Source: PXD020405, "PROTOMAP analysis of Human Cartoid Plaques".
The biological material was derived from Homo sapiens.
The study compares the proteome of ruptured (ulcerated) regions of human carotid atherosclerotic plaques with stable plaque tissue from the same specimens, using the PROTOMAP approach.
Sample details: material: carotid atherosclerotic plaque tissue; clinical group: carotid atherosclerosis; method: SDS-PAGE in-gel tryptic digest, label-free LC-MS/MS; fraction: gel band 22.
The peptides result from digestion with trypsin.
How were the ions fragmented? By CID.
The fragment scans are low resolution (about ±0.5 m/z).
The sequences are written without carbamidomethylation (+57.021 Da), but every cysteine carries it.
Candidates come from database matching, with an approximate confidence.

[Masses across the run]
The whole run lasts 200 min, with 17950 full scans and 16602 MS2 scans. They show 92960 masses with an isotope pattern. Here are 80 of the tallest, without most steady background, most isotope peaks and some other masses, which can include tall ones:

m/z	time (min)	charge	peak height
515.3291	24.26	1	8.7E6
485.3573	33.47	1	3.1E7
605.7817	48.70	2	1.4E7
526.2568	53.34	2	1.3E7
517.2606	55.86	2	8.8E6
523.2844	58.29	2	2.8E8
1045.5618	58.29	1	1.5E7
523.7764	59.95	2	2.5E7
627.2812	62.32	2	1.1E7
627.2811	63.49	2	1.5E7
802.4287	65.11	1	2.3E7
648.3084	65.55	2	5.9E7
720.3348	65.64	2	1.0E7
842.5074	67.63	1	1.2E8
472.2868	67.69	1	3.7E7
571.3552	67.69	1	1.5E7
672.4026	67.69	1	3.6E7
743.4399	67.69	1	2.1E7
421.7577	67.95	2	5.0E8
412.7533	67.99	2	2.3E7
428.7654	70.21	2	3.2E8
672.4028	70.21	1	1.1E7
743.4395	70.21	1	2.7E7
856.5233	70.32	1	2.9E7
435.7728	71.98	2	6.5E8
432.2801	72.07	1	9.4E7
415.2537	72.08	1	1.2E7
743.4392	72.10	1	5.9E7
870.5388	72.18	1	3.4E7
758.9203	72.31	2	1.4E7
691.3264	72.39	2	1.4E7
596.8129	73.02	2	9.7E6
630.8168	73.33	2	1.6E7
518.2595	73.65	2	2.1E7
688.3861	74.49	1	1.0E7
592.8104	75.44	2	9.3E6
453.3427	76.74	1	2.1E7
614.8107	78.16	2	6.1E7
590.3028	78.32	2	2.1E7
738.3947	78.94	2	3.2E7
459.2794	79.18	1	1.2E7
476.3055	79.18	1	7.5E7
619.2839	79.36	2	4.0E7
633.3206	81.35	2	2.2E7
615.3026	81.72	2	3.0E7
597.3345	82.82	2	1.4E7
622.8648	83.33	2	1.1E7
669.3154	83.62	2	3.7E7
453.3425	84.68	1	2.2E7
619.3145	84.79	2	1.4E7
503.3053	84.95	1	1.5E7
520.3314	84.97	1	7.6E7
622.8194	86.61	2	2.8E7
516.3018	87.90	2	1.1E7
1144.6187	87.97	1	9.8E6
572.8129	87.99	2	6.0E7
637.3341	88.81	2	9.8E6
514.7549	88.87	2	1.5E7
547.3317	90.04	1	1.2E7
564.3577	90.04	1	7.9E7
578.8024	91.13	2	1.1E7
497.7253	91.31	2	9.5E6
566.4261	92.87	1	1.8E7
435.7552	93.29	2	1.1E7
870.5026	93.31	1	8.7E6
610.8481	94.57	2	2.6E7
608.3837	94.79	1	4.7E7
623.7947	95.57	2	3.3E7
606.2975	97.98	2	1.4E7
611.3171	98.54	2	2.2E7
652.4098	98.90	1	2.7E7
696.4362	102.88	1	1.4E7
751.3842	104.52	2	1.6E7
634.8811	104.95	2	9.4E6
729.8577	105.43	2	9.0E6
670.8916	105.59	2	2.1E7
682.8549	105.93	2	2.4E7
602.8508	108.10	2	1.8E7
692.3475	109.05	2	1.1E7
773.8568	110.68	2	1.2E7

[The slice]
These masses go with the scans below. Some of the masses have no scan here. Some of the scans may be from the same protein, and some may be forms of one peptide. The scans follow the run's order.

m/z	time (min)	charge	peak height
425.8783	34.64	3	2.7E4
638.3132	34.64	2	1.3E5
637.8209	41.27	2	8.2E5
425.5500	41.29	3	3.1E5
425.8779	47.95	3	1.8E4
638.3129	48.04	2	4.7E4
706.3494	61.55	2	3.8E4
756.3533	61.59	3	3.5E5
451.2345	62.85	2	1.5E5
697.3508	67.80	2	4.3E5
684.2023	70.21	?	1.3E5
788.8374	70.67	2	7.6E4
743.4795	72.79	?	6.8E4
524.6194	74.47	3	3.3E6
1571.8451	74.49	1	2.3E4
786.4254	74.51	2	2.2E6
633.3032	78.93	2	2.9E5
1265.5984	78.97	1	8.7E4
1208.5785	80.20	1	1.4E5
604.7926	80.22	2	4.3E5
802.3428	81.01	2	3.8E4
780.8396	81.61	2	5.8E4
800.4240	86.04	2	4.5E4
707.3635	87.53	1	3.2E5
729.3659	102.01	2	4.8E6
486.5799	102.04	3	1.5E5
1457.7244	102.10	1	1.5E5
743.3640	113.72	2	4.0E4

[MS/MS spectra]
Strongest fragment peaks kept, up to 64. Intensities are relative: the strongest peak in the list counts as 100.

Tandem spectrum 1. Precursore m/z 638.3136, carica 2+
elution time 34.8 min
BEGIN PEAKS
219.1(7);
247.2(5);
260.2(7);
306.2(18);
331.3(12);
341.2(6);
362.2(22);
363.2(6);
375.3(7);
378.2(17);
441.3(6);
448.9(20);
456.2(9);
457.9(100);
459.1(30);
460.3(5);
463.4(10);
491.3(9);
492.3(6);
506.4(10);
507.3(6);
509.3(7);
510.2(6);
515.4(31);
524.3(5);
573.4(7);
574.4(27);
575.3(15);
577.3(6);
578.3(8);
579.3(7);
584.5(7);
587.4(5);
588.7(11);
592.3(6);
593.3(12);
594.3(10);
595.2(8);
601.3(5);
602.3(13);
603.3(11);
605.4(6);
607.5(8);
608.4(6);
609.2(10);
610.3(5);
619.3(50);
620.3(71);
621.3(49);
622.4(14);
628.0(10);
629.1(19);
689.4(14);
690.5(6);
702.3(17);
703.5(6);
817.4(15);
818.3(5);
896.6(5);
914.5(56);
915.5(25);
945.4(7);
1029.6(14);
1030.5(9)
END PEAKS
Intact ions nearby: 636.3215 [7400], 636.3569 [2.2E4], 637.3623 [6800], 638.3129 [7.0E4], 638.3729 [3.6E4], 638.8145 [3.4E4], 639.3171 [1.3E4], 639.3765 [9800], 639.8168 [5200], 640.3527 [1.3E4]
Assignments:
331.3  y3 +PSK
574.4  y5 +DK
689.4  y6 +N(+0.98)
914.5  y8 +PQ
457.9  y8²⁺
1029.6  y9 +D
515.4  y9²⁺
247.2  b2 +VF
362.2  b3 +D
587.4  b5 +PQ
702.3  b6 +N(+0.98)
945.4  b8 +DK
896.6  y8-H2O
448.9  y8-H2O²⁺
506.4  y9-H2O²⁺
219.1  a2
817.4  b7 or y7
363.2  b3 13C
690.5  y6 13C
703.5  b6 13C
915.5  y8 13C
1030.5  y9 13C
Shortlist:
- VFDPQN(+0.98)DKPSK 99%

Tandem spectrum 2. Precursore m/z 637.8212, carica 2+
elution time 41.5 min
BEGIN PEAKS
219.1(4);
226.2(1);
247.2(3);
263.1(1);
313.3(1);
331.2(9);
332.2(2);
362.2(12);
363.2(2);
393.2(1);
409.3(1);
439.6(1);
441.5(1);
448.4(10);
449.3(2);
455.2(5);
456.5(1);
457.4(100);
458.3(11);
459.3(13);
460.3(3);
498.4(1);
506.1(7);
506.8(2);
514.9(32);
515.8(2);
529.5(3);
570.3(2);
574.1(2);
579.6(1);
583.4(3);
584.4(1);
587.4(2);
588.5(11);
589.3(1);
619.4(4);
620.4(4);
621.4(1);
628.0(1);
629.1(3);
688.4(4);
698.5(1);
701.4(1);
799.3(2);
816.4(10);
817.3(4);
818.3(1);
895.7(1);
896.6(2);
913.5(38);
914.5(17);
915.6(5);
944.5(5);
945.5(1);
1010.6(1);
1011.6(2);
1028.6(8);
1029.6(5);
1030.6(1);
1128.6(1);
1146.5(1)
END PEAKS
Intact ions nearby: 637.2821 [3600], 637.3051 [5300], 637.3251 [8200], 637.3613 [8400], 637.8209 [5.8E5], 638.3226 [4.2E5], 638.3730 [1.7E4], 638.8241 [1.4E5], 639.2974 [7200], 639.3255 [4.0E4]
Against scan 1, this peptide measures about 0.98 Da lighter. The peaks in common include scan 1's b2, b3 and y3.
Assignments:
331.2  y3 +PSK
688.4  y6 +NDK
913.5  y8 +PQ
457.4  y8²⁺
1028.6  y9 +D
514.9  y9²⁺
588.5  y10²⁺ +F
247.2  b2 +VF
362.2  b3 +D
944.5  b8
448.4  y8-H2O²⁺
570.3  b5-NH3
219.1  a2
459.3  y4 or b4
816.4  b7 or y7
629.1  prec-H2O²⁺
363.2  b3 13C
914.5  y8 13C
945.5  b8 13C
1029.6  y9 13C
Shortlist:
- VFDPQNDKPSK 99%

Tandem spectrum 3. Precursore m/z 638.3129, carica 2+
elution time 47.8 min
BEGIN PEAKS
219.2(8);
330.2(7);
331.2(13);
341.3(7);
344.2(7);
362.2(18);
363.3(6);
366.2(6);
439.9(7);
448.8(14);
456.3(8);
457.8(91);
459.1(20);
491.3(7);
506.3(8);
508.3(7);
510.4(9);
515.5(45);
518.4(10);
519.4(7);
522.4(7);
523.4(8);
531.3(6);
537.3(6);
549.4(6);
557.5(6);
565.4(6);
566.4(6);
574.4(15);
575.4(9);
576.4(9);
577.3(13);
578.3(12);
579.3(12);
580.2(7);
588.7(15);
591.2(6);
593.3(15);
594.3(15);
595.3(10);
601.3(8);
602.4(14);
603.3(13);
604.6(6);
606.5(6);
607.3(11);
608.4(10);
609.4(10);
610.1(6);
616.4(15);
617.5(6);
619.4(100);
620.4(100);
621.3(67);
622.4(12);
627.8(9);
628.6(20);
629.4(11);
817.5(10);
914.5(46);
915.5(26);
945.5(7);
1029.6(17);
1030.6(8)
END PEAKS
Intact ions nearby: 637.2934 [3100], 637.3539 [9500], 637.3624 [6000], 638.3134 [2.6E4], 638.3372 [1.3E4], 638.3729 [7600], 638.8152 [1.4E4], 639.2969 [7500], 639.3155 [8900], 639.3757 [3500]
The same precursor as scan 1, but 13 min later. Recurring here: that scan's b3, b8, y3, y5, y8, y8²⁺, y9 and y9²⁺.
Assignments:
331.2  y3 +PSK
574.4  y5 +DK
817.5  y7 +QN(+0.98)
914.5  y8 +P
457.8  y8²⁺
1029.6  y9 +D
515.5  y9²⁺
362.2  b3 +VFD
945.5  b8
344.2  b3-H2O
219.2  a2
915.5  y8 13C
1030.6  y9 13C
Shortlist:
- VFDPQN(+0.98)DKPSK 98%

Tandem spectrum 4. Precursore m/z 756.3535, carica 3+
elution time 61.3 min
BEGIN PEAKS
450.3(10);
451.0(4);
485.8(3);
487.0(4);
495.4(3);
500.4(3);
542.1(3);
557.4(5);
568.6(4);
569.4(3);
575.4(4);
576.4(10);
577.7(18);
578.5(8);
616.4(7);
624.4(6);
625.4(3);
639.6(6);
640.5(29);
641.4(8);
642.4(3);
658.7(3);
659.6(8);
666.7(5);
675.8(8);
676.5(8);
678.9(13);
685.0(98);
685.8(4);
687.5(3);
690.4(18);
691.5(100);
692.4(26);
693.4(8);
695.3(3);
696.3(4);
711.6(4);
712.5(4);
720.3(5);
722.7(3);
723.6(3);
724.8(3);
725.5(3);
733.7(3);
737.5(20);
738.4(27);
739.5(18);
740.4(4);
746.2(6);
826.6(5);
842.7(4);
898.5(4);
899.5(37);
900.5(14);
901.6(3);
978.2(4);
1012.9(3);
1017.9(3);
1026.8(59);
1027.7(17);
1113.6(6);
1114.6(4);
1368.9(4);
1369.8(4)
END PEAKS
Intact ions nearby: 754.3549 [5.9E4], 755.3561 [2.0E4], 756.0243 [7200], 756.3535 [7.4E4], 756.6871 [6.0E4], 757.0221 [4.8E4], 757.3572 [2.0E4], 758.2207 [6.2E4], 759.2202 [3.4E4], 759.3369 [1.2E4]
Assignments: -
Shortlist: no reliable match

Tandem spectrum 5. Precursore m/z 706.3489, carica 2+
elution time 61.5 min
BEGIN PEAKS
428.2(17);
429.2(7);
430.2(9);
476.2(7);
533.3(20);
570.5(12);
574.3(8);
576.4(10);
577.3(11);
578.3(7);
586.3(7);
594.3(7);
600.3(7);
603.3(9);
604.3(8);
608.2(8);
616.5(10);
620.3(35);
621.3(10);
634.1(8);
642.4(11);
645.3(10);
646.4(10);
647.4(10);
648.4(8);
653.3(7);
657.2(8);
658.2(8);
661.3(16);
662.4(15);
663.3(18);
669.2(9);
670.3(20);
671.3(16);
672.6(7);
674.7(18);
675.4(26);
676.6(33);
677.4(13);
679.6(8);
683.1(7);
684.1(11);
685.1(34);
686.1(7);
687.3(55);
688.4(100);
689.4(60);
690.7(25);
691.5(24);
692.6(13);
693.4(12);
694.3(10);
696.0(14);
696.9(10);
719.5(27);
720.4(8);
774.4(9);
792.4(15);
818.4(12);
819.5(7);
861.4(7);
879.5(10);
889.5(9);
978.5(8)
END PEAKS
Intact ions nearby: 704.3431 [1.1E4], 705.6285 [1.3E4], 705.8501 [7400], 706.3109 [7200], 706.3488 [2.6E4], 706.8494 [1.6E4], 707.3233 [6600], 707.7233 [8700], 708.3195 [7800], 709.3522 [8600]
Assignments:
476.2  y4
533.3  y5 +G
620.3  y6 +S
719.5  y7 +V
818.4  y8 +V
889.5  y9 +A
594.3  b7
792.4  b9 +VV
879.5  b10 +S
603.3  y6-NH3
774.4  b9-H2O
861.4  b10-H2O
621.3  y6 13C
720.4  y7 13C
819.5  y8 13C
Shortlist:
- GFSSGSAVVSGGSR(+0.98)R 85%
- something unlisted 15%

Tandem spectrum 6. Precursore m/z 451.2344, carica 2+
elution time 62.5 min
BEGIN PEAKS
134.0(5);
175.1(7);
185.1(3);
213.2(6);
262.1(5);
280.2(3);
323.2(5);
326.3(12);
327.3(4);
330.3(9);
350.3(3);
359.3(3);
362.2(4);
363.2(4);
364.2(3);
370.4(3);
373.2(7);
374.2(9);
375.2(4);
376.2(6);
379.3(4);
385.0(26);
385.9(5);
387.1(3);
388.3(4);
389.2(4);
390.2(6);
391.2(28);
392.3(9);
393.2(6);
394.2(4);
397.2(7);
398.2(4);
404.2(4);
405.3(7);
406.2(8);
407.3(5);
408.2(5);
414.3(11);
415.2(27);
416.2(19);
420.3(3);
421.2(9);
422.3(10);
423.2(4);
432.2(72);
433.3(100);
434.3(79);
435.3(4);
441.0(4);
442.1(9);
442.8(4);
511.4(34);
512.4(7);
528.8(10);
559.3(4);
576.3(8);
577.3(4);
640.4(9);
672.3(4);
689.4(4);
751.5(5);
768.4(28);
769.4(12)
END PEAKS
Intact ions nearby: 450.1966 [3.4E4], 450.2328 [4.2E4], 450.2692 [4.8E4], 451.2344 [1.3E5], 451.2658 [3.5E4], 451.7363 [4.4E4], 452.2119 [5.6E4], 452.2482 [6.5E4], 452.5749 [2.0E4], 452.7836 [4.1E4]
Assignments:
134.0  y1 +D
262.1  y2 +Q
391.2  y3 +E
576.3  y5 +GQ
689.4  y6 +L
213.2  b2 +IV
326.3  b3 +L
511.4  b5 +GQ
640.4  b6 +E
768.4  b7 +Q
373.2  y3-H2O
374.2  y3-NH3
559.3  y5-NH3
672.3  y6-NH3
751.5  b7-NH3
185.1  a2
392.3  y3 13C
512.4  b5 13C
577.3  y5 13C
769.4  b7 13C
Shortlist:
- IVLGQEQD 85%
- LVLGQEQD 10%
The sequence fits with Ile and with Leu.

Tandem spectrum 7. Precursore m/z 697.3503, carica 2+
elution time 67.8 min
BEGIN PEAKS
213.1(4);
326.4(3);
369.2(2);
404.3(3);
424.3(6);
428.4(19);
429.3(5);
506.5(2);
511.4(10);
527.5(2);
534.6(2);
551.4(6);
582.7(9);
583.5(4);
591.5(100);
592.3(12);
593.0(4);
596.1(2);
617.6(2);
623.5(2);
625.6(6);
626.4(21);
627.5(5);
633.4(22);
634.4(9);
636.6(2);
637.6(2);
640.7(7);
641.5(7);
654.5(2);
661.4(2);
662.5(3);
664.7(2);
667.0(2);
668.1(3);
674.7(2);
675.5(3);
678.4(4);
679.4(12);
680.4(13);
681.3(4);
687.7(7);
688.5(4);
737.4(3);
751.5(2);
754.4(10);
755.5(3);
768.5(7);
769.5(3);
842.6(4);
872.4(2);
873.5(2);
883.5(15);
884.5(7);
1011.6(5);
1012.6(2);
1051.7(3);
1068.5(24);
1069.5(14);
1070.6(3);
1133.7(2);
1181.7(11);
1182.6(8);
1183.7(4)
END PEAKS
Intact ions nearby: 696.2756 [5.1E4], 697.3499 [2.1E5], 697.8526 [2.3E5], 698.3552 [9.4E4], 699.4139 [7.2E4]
Compared with scan 6, this peptide measures about 492.23 Da heavier. Shared peaks include that scan's b2, b3 and b7. Shifted by that mass: that scan's y1 to 626.4 (y6 here), y2 to 754.4 (y7 here), y3 to 883.5 (y8 here), y5 to 1068.5 (y10 here), y6 to 1181.7 (y11 here).
Assignments:
424.3  y4
626.4  y6 +DS
754.4  y7 +Q
883.5  y8 +E
1011.6  y9 +Q
1068.5  y10 +G
1181.7  y11 +L
591.5  y11²⁺
213.1  b2 +IV
326.4  b3 +L
768.5  b7
1133.7  b10 +DSY
737.4  y7-NH3
623.5  b6-NH3
751.5  b7-NH3
511.4  b5 or y5
627.5  y6 13C
755.5  y7 13C
769.5  b7 13C
884.5  y8 13C
1012.6  y9 13C
1069.5  y10 13C
1182.6  y11 13C
Shortlist:
- IVLGQEQDSYGGK 99%

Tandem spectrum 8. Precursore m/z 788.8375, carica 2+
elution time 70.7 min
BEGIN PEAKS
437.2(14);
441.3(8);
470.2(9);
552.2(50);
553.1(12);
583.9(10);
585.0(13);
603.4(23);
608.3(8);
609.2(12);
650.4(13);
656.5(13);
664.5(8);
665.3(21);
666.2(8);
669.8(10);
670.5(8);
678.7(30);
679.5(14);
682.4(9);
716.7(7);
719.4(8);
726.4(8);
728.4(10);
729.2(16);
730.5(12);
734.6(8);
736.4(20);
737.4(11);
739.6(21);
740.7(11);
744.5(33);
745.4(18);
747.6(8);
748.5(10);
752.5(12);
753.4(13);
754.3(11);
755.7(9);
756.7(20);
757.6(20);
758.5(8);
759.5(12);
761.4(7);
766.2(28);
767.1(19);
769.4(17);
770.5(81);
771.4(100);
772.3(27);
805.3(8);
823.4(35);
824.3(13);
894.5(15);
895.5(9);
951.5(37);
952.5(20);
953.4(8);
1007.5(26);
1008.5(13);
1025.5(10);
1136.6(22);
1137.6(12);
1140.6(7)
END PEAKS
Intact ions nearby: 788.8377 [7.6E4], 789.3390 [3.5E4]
Assignments:
437.2  y3 +M(+15.99)DR
552.2  y4 +N(+0.98)
665.3  y5 +L
766.2  y6 +T
823.4  y7 +G
951.5  y9 +GA
1136.6  y11 +GQ
650.4  y12²⁺ +Y
441.3  b4
1025.5  b11
1140.6  b12 +N(+0.98)
805.3  y7-H2O
608.3  b6-H2O
609.2  b6-NH3
736.4  b8-H2O
1007.5  b11-H2O
470.2  a5
894.5  y8 or b10-H2O
553.1  y4 13C
737.4  b8-H2O 13C
824.3  y7 13C
952.5  y9 13C
1008.5  b11-H2O 13C
1137.6  y11 13C
Shortlist:
- GYGYGQGAGTLN(+0.98)M(+15.99)DR 99%

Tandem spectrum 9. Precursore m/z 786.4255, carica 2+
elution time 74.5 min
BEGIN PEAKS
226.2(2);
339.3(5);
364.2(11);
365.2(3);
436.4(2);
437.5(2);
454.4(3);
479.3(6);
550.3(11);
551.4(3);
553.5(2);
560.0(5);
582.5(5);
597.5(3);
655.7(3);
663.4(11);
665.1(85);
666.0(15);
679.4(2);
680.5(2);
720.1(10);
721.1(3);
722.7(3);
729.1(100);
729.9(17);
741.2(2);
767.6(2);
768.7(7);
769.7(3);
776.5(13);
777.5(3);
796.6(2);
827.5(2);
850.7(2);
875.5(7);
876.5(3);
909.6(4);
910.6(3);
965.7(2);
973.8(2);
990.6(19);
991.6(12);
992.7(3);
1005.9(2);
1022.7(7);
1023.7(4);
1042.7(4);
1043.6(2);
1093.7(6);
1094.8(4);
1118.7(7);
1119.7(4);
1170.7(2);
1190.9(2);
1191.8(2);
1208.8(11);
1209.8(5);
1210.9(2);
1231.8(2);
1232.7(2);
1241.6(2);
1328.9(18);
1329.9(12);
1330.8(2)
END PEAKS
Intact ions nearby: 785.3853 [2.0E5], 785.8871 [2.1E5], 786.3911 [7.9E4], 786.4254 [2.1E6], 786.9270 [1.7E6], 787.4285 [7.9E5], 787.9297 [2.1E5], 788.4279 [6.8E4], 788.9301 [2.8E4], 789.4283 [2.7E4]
Assignments:
364.2  y3 +CGK
479.3  y4 +D
550.3  y5 +A
663.4  y6 +I
776.5  y7 +I
875.5  y8 +V
990.6  y9 +D
1118.7  y10 +K
560.0  y10²⁺
1231.8  y11 +L
1328.9  y12 +P
665.1  y12²⁺
729.1  y13²⁺ +K
454.4  b4
582.5  b5 +K
796.6  b7 +DV
909.6  b8 +I
1022.7  b9 +I
1093.7  b10 +A
1208.8  b11 +D
720.1  y13-H2O²⁺
226.2  b2-H2O
436.4  b4-H2O
679.4  b6-H2O
365.2  y3 13C
551.4  y5 13C
876.5  y8 13C
910.6  b8 13C
991.6  y9 13C
1023.7  b9 13C
1094.8  b10 13C
1119.7  y10 13C
1209.8  b11 13C
1232.7  y11 13C
1329.9  y12 13C
Shortlist:
- DKPLKDVIIADCGK 99%

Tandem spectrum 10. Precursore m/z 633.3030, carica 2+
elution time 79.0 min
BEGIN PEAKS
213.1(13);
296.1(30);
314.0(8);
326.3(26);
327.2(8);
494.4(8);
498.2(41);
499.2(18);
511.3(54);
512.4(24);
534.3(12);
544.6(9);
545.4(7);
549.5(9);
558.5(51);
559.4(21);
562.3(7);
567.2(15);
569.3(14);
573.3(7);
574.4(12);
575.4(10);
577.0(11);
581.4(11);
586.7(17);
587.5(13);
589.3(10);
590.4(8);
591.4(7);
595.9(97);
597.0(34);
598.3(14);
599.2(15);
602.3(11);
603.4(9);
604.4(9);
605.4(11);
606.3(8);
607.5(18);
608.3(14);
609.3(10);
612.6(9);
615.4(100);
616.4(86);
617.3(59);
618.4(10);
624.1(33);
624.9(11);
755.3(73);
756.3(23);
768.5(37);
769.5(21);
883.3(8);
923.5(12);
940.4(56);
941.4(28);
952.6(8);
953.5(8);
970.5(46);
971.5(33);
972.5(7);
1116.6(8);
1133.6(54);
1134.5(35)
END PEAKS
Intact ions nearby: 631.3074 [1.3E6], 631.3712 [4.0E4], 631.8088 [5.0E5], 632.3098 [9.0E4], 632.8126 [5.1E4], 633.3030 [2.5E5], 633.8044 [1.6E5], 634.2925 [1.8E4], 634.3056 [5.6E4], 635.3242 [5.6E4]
Compared with scan 7, this peptide measures about 128.09 Da lighter. The peaks in common include scan 7's b2, b3, b7 and b10. Shifted by that mass: scan 7's y4 to 296.1 (y3 here), y6 to 498.2 (y5 here), y8 to 755.3 (y7 here), y9 to 883.3 (y8 here), y10 to 940.4 (y9 here).
Assignments:
296.1  y3 +YGG
498.2  y5 +DS
755.3  y7 +EQ
883.3  y8 +Q
940.4  y9 +G
213.1  b2 +IV
326.3  b3 +L
511.3  b5 +GQ
768.5  b7 +EQ
970.5  b9 +DS
1133.6  b10 +Y
494.4  b5-NH3
952.6  b9-H2O
953.5  b9-NH3
1116.6  b10-NH3
624.1  prec-H2O²⁺
499.2  y5 13C
512.4  b5 13C
756.3  y7 13C
769.5  b7 13C
941.4  y9 13C
971.5  b9 13C
1134.5  b10 13C
Shortlist:
- IVLGQEQDSYGG 99%

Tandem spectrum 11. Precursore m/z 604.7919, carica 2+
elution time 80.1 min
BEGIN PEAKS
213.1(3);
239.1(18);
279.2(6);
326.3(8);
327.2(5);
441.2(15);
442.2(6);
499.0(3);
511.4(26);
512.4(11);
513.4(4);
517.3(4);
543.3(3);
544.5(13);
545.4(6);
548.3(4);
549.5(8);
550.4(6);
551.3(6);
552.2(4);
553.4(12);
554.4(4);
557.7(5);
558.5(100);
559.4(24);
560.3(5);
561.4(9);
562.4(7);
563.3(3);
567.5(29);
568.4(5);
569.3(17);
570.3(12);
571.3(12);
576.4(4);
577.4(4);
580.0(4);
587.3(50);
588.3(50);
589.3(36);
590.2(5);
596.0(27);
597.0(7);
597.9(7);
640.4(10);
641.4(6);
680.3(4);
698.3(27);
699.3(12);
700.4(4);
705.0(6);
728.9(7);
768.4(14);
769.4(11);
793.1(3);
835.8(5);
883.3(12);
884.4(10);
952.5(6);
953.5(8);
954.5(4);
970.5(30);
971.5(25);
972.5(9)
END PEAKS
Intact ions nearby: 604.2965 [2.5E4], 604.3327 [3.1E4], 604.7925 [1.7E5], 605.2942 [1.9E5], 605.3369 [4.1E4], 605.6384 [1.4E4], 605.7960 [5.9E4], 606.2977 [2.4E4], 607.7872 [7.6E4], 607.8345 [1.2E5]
Relative to scan 10, this peptide measures about 57.02 Da lighter. The peaks in common include scan 10's b2, b3, b5, b7 and b9. Moved by the same mass: that scan's y3 to 239.1 (y2 here), y5 to 441.2 (y4 here), y7 to 698.3 (y6 here), y9 to 883.3 (y8 here).
Assignments:
239.1  y2 +YG
441.2  y4 +DS
569.3  y5 +Q
698.3  y6 +E
883.3  y8 +GQ
213.1  b2 +IV
326.3  b3 +L
511.4  b5 +GQ
640.4  b6 +E
768.4  b7 +Q
970.5  b9 +DS
680.3  y6-H2O
952.5  b9-H2O
953.5  b9-NH3
596.0  prec-H2O²⁺
442.2  y4 13C
512.4  b5 13C
699.3  y6 13C
954.5  b9-NH3 13C
Shortlist:
- IVLGQEQDSYG 99%

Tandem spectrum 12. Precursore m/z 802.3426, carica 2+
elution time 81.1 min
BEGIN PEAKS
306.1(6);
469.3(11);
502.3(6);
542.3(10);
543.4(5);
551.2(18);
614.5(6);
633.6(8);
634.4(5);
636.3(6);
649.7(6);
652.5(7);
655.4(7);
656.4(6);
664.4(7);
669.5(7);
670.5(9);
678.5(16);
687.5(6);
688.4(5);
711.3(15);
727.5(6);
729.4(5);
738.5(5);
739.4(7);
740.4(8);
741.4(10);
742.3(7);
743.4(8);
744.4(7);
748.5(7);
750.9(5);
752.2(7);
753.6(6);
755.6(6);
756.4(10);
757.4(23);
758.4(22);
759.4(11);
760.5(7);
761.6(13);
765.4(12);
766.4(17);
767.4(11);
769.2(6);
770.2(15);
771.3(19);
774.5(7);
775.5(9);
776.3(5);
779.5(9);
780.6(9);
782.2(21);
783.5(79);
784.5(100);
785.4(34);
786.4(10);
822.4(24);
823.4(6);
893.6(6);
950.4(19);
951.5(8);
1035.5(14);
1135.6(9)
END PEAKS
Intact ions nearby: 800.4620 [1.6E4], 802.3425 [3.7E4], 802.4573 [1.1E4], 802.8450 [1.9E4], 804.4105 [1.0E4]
Assignments:
551.2  y4
664.4  y5 +L
765.4  y6 +T
822.4  y7 +G
950.4  y9 +GA
1135.6  y11 +GQ
678.5  y13²⁺ +GY
306.1  b3 +(+27.99)-GYG
469.3  b4 +Y
711.3  b7 +GQG
782.2  b8 +A
636.3  b6-H2O
1035.5  b11-H2O
823.4  y7 13C
951.5  y9 13C
Shortlist:
- (+27.99)-GYGYGQGAGTLNM(+15.99)DR 90%

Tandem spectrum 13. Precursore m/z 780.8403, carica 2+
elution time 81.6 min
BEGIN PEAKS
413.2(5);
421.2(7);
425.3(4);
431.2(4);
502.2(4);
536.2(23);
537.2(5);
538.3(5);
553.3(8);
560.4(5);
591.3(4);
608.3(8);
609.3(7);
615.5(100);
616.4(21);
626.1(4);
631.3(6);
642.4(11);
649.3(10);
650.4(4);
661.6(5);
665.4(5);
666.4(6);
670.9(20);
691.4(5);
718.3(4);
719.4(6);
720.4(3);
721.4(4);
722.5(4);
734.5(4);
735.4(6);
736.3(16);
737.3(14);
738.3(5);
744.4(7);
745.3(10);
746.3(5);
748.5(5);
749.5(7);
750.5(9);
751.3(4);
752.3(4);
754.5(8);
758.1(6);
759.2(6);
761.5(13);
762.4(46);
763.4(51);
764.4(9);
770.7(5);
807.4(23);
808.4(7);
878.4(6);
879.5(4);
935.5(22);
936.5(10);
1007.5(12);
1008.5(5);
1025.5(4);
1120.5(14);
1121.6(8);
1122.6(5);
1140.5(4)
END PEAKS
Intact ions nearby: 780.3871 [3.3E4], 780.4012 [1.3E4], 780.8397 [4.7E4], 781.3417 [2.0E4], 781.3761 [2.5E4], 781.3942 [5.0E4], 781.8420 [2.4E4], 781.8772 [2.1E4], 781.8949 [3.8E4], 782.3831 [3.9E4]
Compared with scan 8, the neutral mass is about 15.99 Da lighter. The peaks in common include scan 8's b11 and b12. Moved by the same mass: that scan's y3 to 421.2, y4 to 536.2, y5 to 649.3, y6 to 750.5, y7 to 807.4.
Assignments:
421.2  y3 +MDR
536.2  y4 +N(+0.98)
649.3  y5 +L
750.5  y6 +T
807.4  y7 +G
878.4  y8 +A
935.5  y9 +G
1120.5  y11 +GQ
642.4  y12²⁺ +Y
670.9  y13²⁺ +G
754.5  b8
1025.5  b11 +GTL
1140.5  b12 +N(+0.98)
631.3  y5-H2O
608.3  b6-H2O
665.4  b7-H2O
736.3  b8-H2O
1007.5  b11-H2O
413.2  a4
537.2  y4 13C
650.4  y5 13C
751.3  y6 13C
808.4  y7 13C
879.5  y8 13C
936.5  y9 13C
1121.6  y11 13C
Shortlist:
- GYGYGQGAGTLN(+0.98)MDR 99%

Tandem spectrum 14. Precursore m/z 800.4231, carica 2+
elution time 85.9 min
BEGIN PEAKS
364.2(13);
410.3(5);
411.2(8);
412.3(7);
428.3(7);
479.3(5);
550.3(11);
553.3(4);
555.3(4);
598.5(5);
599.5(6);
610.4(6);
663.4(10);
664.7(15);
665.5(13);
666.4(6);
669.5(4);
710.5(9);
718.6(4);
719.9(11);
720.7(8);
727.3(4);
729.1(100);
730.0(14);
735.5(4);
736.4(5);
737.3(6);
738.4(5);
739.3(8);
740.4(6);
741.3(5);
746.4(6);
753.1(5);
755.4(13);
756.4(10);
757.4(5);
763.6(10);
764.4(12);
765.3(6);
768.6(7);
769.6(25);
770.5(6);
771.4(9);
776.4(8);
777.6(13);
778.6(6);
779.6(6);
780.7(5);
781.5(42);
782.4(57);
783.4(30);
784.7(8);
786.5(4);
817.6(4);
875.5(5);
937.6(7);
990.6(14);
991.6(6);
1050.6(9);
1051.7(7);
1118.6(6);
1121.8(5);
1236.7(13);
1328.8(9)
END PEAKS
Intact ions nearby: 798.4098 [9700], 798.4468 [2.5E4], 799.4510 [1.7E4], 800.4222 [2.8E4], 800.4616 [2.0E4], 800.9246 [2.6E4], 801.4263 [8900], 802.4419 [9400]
Against scan 9, the neutral mass is about 28.00 Da heavier. Recurring here: that scan's y5, y6, y7, y8, y9, y10, y12 and y13²⁺. Moved by the same mass: that scan's b5 to 610.4, b8 to 937.6, b9 to 1050.6, b10 to 1121.8, b11 to 1236.7.
Assignments:
364.2  y3 +CGK
479.3  y4 +D
550.3  y5 +A
663.4  y6 +I
776.4  y7 +I
875.5  y8 +V
990.6  y9 +D
1118.6  y10 +K
1328.8  y12 +PL
729.1  y13²⁺ +K
610.4  b5
937.6  b8 +DVI
1050.6  b9 +I
1121.8  b10 +A
1236.7  b11 +D
991.6  y9 13C
1051.7  b9 13C
Shortlist:
- (+27.99)-DKPLKDVIIADCGK 80%
- something unlisted 20%

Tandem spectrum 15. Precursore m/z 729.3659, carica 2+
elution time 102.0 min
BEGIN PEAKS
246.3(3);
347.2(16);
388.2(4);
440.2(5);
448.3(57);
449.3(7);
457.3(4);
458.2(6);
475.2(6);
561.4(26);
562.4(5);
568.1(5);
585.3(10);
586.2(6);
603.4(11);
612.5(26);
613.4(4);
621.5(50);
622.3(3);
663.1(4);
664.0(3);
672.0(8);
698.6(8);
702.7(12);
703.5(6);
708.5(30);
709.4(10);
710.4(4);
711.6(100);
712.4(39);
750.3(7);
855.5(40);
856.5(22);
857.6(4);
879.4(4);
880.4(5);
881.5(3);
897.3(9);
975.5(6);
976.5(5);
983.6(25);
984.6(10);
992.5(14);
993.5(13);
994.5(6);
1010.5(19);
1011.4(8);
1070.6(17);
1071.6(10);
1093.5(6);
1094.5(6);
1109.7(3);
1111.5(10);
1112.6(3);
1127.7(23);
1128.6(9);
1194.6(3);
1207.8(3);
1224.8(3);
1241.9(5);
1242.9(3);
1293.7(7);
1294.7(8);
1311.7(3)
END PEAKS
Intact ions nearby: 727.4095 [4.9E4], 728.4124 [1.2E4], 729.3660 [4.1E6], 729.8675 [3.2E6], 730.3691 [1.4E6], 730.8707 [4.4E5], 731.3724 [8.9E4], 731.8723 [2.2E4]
Assignments:
246.3  y2 +VK
347.2  y3 +T
448.3  y4 +T
561.4  y5 +I
708.5  y6 +F
855.5  y7 +F
983.6  y8 +Q
1070.6  y9 +S
1127.7  y10 +G
621.5  y11²⁺ +N
672.0  y12²⁺ +T
388.2  b4
475.2  b5 +S
603.4  b6 +Q
750.3  b7 +F
897.3  b8 +F
1010.5  b9 +I
1111.5  b10 +T
1311.7  b12 +TV
1109.7  y10-H2O
612.5  y11-H2O²⁺
457.3  b5-H2O
458.2  b5-NH3
585.3  b6-H2O
879.4  b8-H2O
880.4  b8-NH3
992.5  b9-H2O
1093.5  b10-H2O
1194.6  b11-H2O
1293.7  b12-H2O
449.3  y4 13C
562.4  y5 13C
709.4  y6 13C
856.5  y7 13C
881.5  b8-NH3 13C
984.6  y8 13C
1011.4  b9 13C
1071.6  y9 13C
1112.6  b10 13C
1128.6  y10 13C
Shortlist:
- DTNGSQFFITTVK 99%

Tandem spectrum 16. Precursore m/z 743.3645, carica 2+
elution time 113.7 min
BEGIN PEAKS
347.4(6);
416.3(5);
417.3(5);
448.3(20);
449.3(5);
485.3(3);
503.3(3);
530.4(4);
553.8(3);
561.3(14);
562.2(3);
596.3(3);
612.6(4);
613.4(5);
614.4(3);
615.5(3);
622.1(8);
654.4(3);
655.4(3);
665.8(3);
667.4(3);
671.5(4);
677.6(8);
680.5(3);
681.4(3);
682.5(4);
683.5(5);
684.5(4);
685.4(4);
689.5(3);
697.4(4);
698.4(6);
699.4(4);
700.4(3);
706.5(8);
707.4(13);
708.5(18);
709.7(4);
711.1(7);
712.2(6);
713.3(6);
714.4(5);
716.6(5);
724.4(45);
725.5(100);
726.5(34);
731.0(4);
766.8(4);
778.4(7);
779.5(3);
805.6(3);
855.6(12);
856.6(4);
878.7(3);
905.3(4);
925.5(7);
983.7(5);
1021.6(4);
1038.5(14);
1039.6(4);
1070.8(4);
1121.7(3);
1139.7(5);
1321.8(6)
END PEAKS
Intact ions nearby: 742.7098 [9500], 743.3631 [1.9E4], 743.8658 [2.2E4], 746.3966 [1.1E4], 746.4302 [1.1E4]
Relative to scan 15, this peptide measures about 28.00 Da heavier. The peaks in common include that scan's y3, y4, y5, y6, y7, y8 and y9. Moved by the same mass: scan 15's b4 to 416.3, b5 to 503.3, b7 to 778.4, b8 to 925.5, b9 to 1038.5.
Assignments:
347.4  y3 +TVK
448.3  y4 +T
561.3  y5 +I
708.5  y6 +F
855.6  y7 +F
983.7  y8 +Q
1070.8  y9 +S
416.3  b4
503.3  b5 +S
778.4  b7 +QF
925.5  b8 +F
1038.5  b9 +I
1139.7  b10 +T
485.3  b5-H2O
1021.6  b9-NH3
449.3  y4 13C
562.2  y5 13C
709.7  y6 13C
779.5  b7 13C
856.6  y7 13C
1039.6  b9 13C
Shortlist:
- (+27.99)-DTNGSQFFITTVK 85%
- something unlisted 15%

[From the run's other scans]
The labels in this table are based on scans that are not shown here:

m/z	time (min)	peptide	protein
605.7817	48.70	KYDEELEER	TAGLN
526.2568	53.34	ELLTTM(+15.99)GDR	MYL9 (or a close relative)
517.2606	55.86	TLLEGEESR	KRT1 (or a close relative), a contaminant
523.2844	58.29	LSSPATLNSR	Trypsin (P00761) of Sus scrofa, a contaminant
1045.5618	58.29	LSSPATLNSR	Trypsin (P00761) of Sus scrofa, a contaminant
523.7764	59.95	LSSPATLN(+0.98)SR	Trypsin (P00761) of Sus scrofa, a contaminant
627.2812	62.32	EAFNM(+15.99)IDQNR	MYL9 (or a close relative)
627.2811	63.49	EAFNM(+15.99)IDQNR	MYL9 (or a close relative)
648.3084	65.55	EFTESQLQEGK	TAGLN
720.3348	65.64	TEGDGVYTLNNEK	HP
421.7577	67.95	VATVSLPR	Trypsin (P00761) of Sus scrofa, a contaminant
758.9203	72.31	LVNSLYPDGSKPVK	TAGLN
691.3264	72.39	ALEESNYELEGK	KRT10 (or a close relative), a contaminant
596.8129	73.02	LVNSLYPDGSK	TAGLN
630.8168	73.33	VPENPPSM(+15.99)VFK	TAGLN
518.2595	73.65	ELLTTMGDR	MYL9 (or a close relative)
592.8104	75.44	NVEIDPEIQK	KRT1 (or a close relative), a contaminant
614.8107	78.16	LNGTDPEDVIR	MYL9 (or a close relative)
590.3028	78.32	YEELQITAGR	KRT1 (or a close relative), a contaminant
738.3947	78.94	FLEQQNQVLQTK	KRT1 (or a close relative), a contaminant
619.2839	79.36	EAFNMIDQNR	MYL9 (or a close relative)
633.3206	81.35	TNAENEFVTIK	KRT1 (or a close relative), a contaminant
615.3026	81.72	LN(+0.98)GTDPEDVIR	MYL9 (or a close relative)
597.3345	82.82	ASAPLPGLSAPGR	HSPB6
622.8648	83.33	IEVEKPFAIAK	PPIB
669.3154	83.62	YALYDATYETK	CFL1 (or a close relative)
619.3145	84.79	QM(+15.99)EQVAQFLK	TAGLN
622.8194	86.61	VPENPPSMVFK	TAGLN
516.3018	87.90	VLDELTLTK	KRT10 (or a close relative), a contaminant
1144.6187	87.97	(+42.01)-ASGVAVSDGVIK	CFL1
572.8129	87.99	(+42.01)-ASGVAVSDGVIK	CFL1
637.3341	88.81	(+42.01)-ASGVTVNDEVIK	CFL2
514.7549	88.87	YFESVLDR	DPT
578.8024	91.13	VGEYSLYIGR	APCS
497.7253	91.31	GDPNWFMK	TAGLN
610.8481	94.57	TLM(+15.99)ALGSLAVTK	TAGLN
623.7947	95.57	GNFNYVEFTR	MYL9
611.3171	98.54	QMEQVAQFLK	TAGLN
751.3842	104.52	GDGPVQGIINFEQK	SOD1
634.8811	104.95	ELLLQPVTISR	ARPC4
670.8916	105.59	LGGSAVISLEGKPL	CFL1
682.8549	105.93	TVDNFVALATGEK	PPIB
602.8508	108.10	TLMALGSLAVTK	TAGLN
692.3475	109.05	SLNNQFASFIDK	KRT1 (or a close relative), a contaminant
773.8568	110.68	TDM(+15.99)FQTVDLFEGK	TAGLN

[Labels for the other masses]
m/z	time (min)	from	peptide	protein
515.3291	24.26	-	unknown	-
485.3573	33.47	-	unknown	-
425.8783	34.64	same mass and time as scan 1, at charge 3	VFDPQN(+0.98)DKPSK	ARPC3
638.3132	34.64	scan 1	VFDPQN(+0.98)DKPSK	ARPC3
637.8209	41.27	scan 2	VFDPQNDKPSK	ARPC3
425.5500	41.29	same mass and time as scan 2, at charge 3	VFDPQNDKPSK	ARPC3
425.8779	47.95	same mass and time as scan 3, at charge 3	VFDPQN(+0.98)DKPSK	ARPC3
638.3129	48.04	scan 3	VFDPQN(+0.98)DKPSK	ARPC3
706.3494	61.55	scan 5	GFSSGSAVVSGGSR(+0.98)R	KRT2 (or a close relative), a contaminant
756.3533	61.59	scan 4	unknown	-
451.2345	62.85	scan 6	IVLGQEQD	APCS (or a close relative)
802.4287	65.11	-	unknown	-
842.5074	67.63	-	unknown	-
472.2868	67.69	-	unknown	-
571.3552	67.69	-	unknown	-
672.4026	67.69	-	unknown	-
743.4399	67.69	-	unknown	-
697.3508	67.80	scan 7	IVLGQEQDSYGGK	APCS
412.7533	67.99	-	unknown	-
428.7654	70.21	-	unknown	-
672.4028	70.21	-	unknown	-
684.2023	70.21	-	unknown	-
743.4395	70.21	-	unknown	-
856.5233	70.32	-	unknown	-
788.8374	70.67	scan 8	GYGYGQGAGTLN(+0.98)M(+15.99)DR	CSRP2
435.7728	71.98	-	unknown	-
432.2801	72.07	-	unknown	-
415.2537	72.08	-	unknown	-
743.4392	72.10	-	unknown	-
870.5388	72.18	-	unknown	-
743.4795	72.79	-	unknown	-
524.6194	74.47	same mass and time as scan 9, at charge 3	DKPLKDVIIADCGK	PPIB
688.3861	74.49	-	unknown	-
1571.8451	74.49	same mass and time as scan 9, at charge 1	DKPLKDVIIADCGK	PPIB
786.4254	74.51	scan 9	DKPLKDVIIADCGK	PPIB
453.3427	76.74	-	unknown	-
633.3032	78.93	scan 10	IVLGQEQDSYGG	APCS
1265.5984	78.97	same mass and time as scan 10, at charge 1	IVLGQEQDSYGG	APCS
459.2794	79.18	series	probably a PEG-type polymer or detergent, one of a series 44.026 Da apart in neutral mass	-
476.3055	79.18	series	probably a PEG-type polymer or detergent, one of a series 44.026 Da apart in neutral mass	-
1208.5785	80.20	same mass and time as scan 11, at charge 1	IVLGQEQDSYG	APCS
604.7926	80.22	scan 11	IVLGQEQDSYG	APCS
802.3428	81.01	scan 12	(+27.99)-GYGYGQGAGTLNM(+15.99)DR	CSRP2
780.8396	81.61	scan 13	GYGYGQGAGTLN(+0.98)MDR	CSRP2
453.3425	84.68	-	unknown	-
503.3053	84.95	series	probably a PEG-type polymer or detergent, one of a series 44.026 Da apart in neutral mass	-
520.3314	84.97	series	probably a PEG-type polymer or detergent, one of a series 44.026 Da apart in neutral mass	-
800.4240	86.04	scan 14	(+27.99)-DKPLKDVIIADCGK (uncertain)	PPIB, if the peptide is right
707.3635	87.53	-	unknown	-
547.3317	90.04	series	probably a PEG-type polymer or detergent, one of a series 44.026 Da apart in neutral mass	-
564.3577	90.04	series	probably a PEG-type polymer or detergent, one of a series 44.026 Da apart in neutral mass	-
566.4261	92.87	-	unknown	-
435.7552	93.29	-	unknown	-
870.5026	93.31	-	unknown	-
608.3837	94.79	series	probably a PEG-type polymer or detergent, one of a series 44.026 Da apart in neutral mass	-
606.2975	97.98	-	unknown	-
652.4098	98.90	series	probably a PEG-type polymer or detergent, one of a series 44.026 Da apart in neutral mass	-
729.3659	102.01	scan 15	DTNGSQFFITTVK	PPIB
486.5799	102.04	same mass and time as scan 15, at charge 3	DTNGSQFFITTVK	PPIB
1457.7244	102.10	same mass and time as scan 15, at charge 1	DTNGSQFFITTVK	PPIB
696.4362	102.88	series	probably a PEG-type polymer or detergent, one of a series 44.026 Da apart in neutral mass	-
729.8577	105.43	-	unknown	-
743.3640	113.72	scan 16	(+27.99)-DTNGSQFFITTVK	PPIB

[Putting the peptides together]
- Scans 6, 7, 10 and 11: 4 peptides of Serum amyloid P-component (APCS, P02743). These scans cover residues 150-162 of its 223 residues. 1 of the peptides could also come from a close relative.
- Scans 9, 15 and 16: 2 peptides of Peptidyl-prolyl cis-trans isomerase B (PPIB, P23284). These scans cover residues 146-158 and 191-204 of its 216 residues. Scan 14 may belong here too.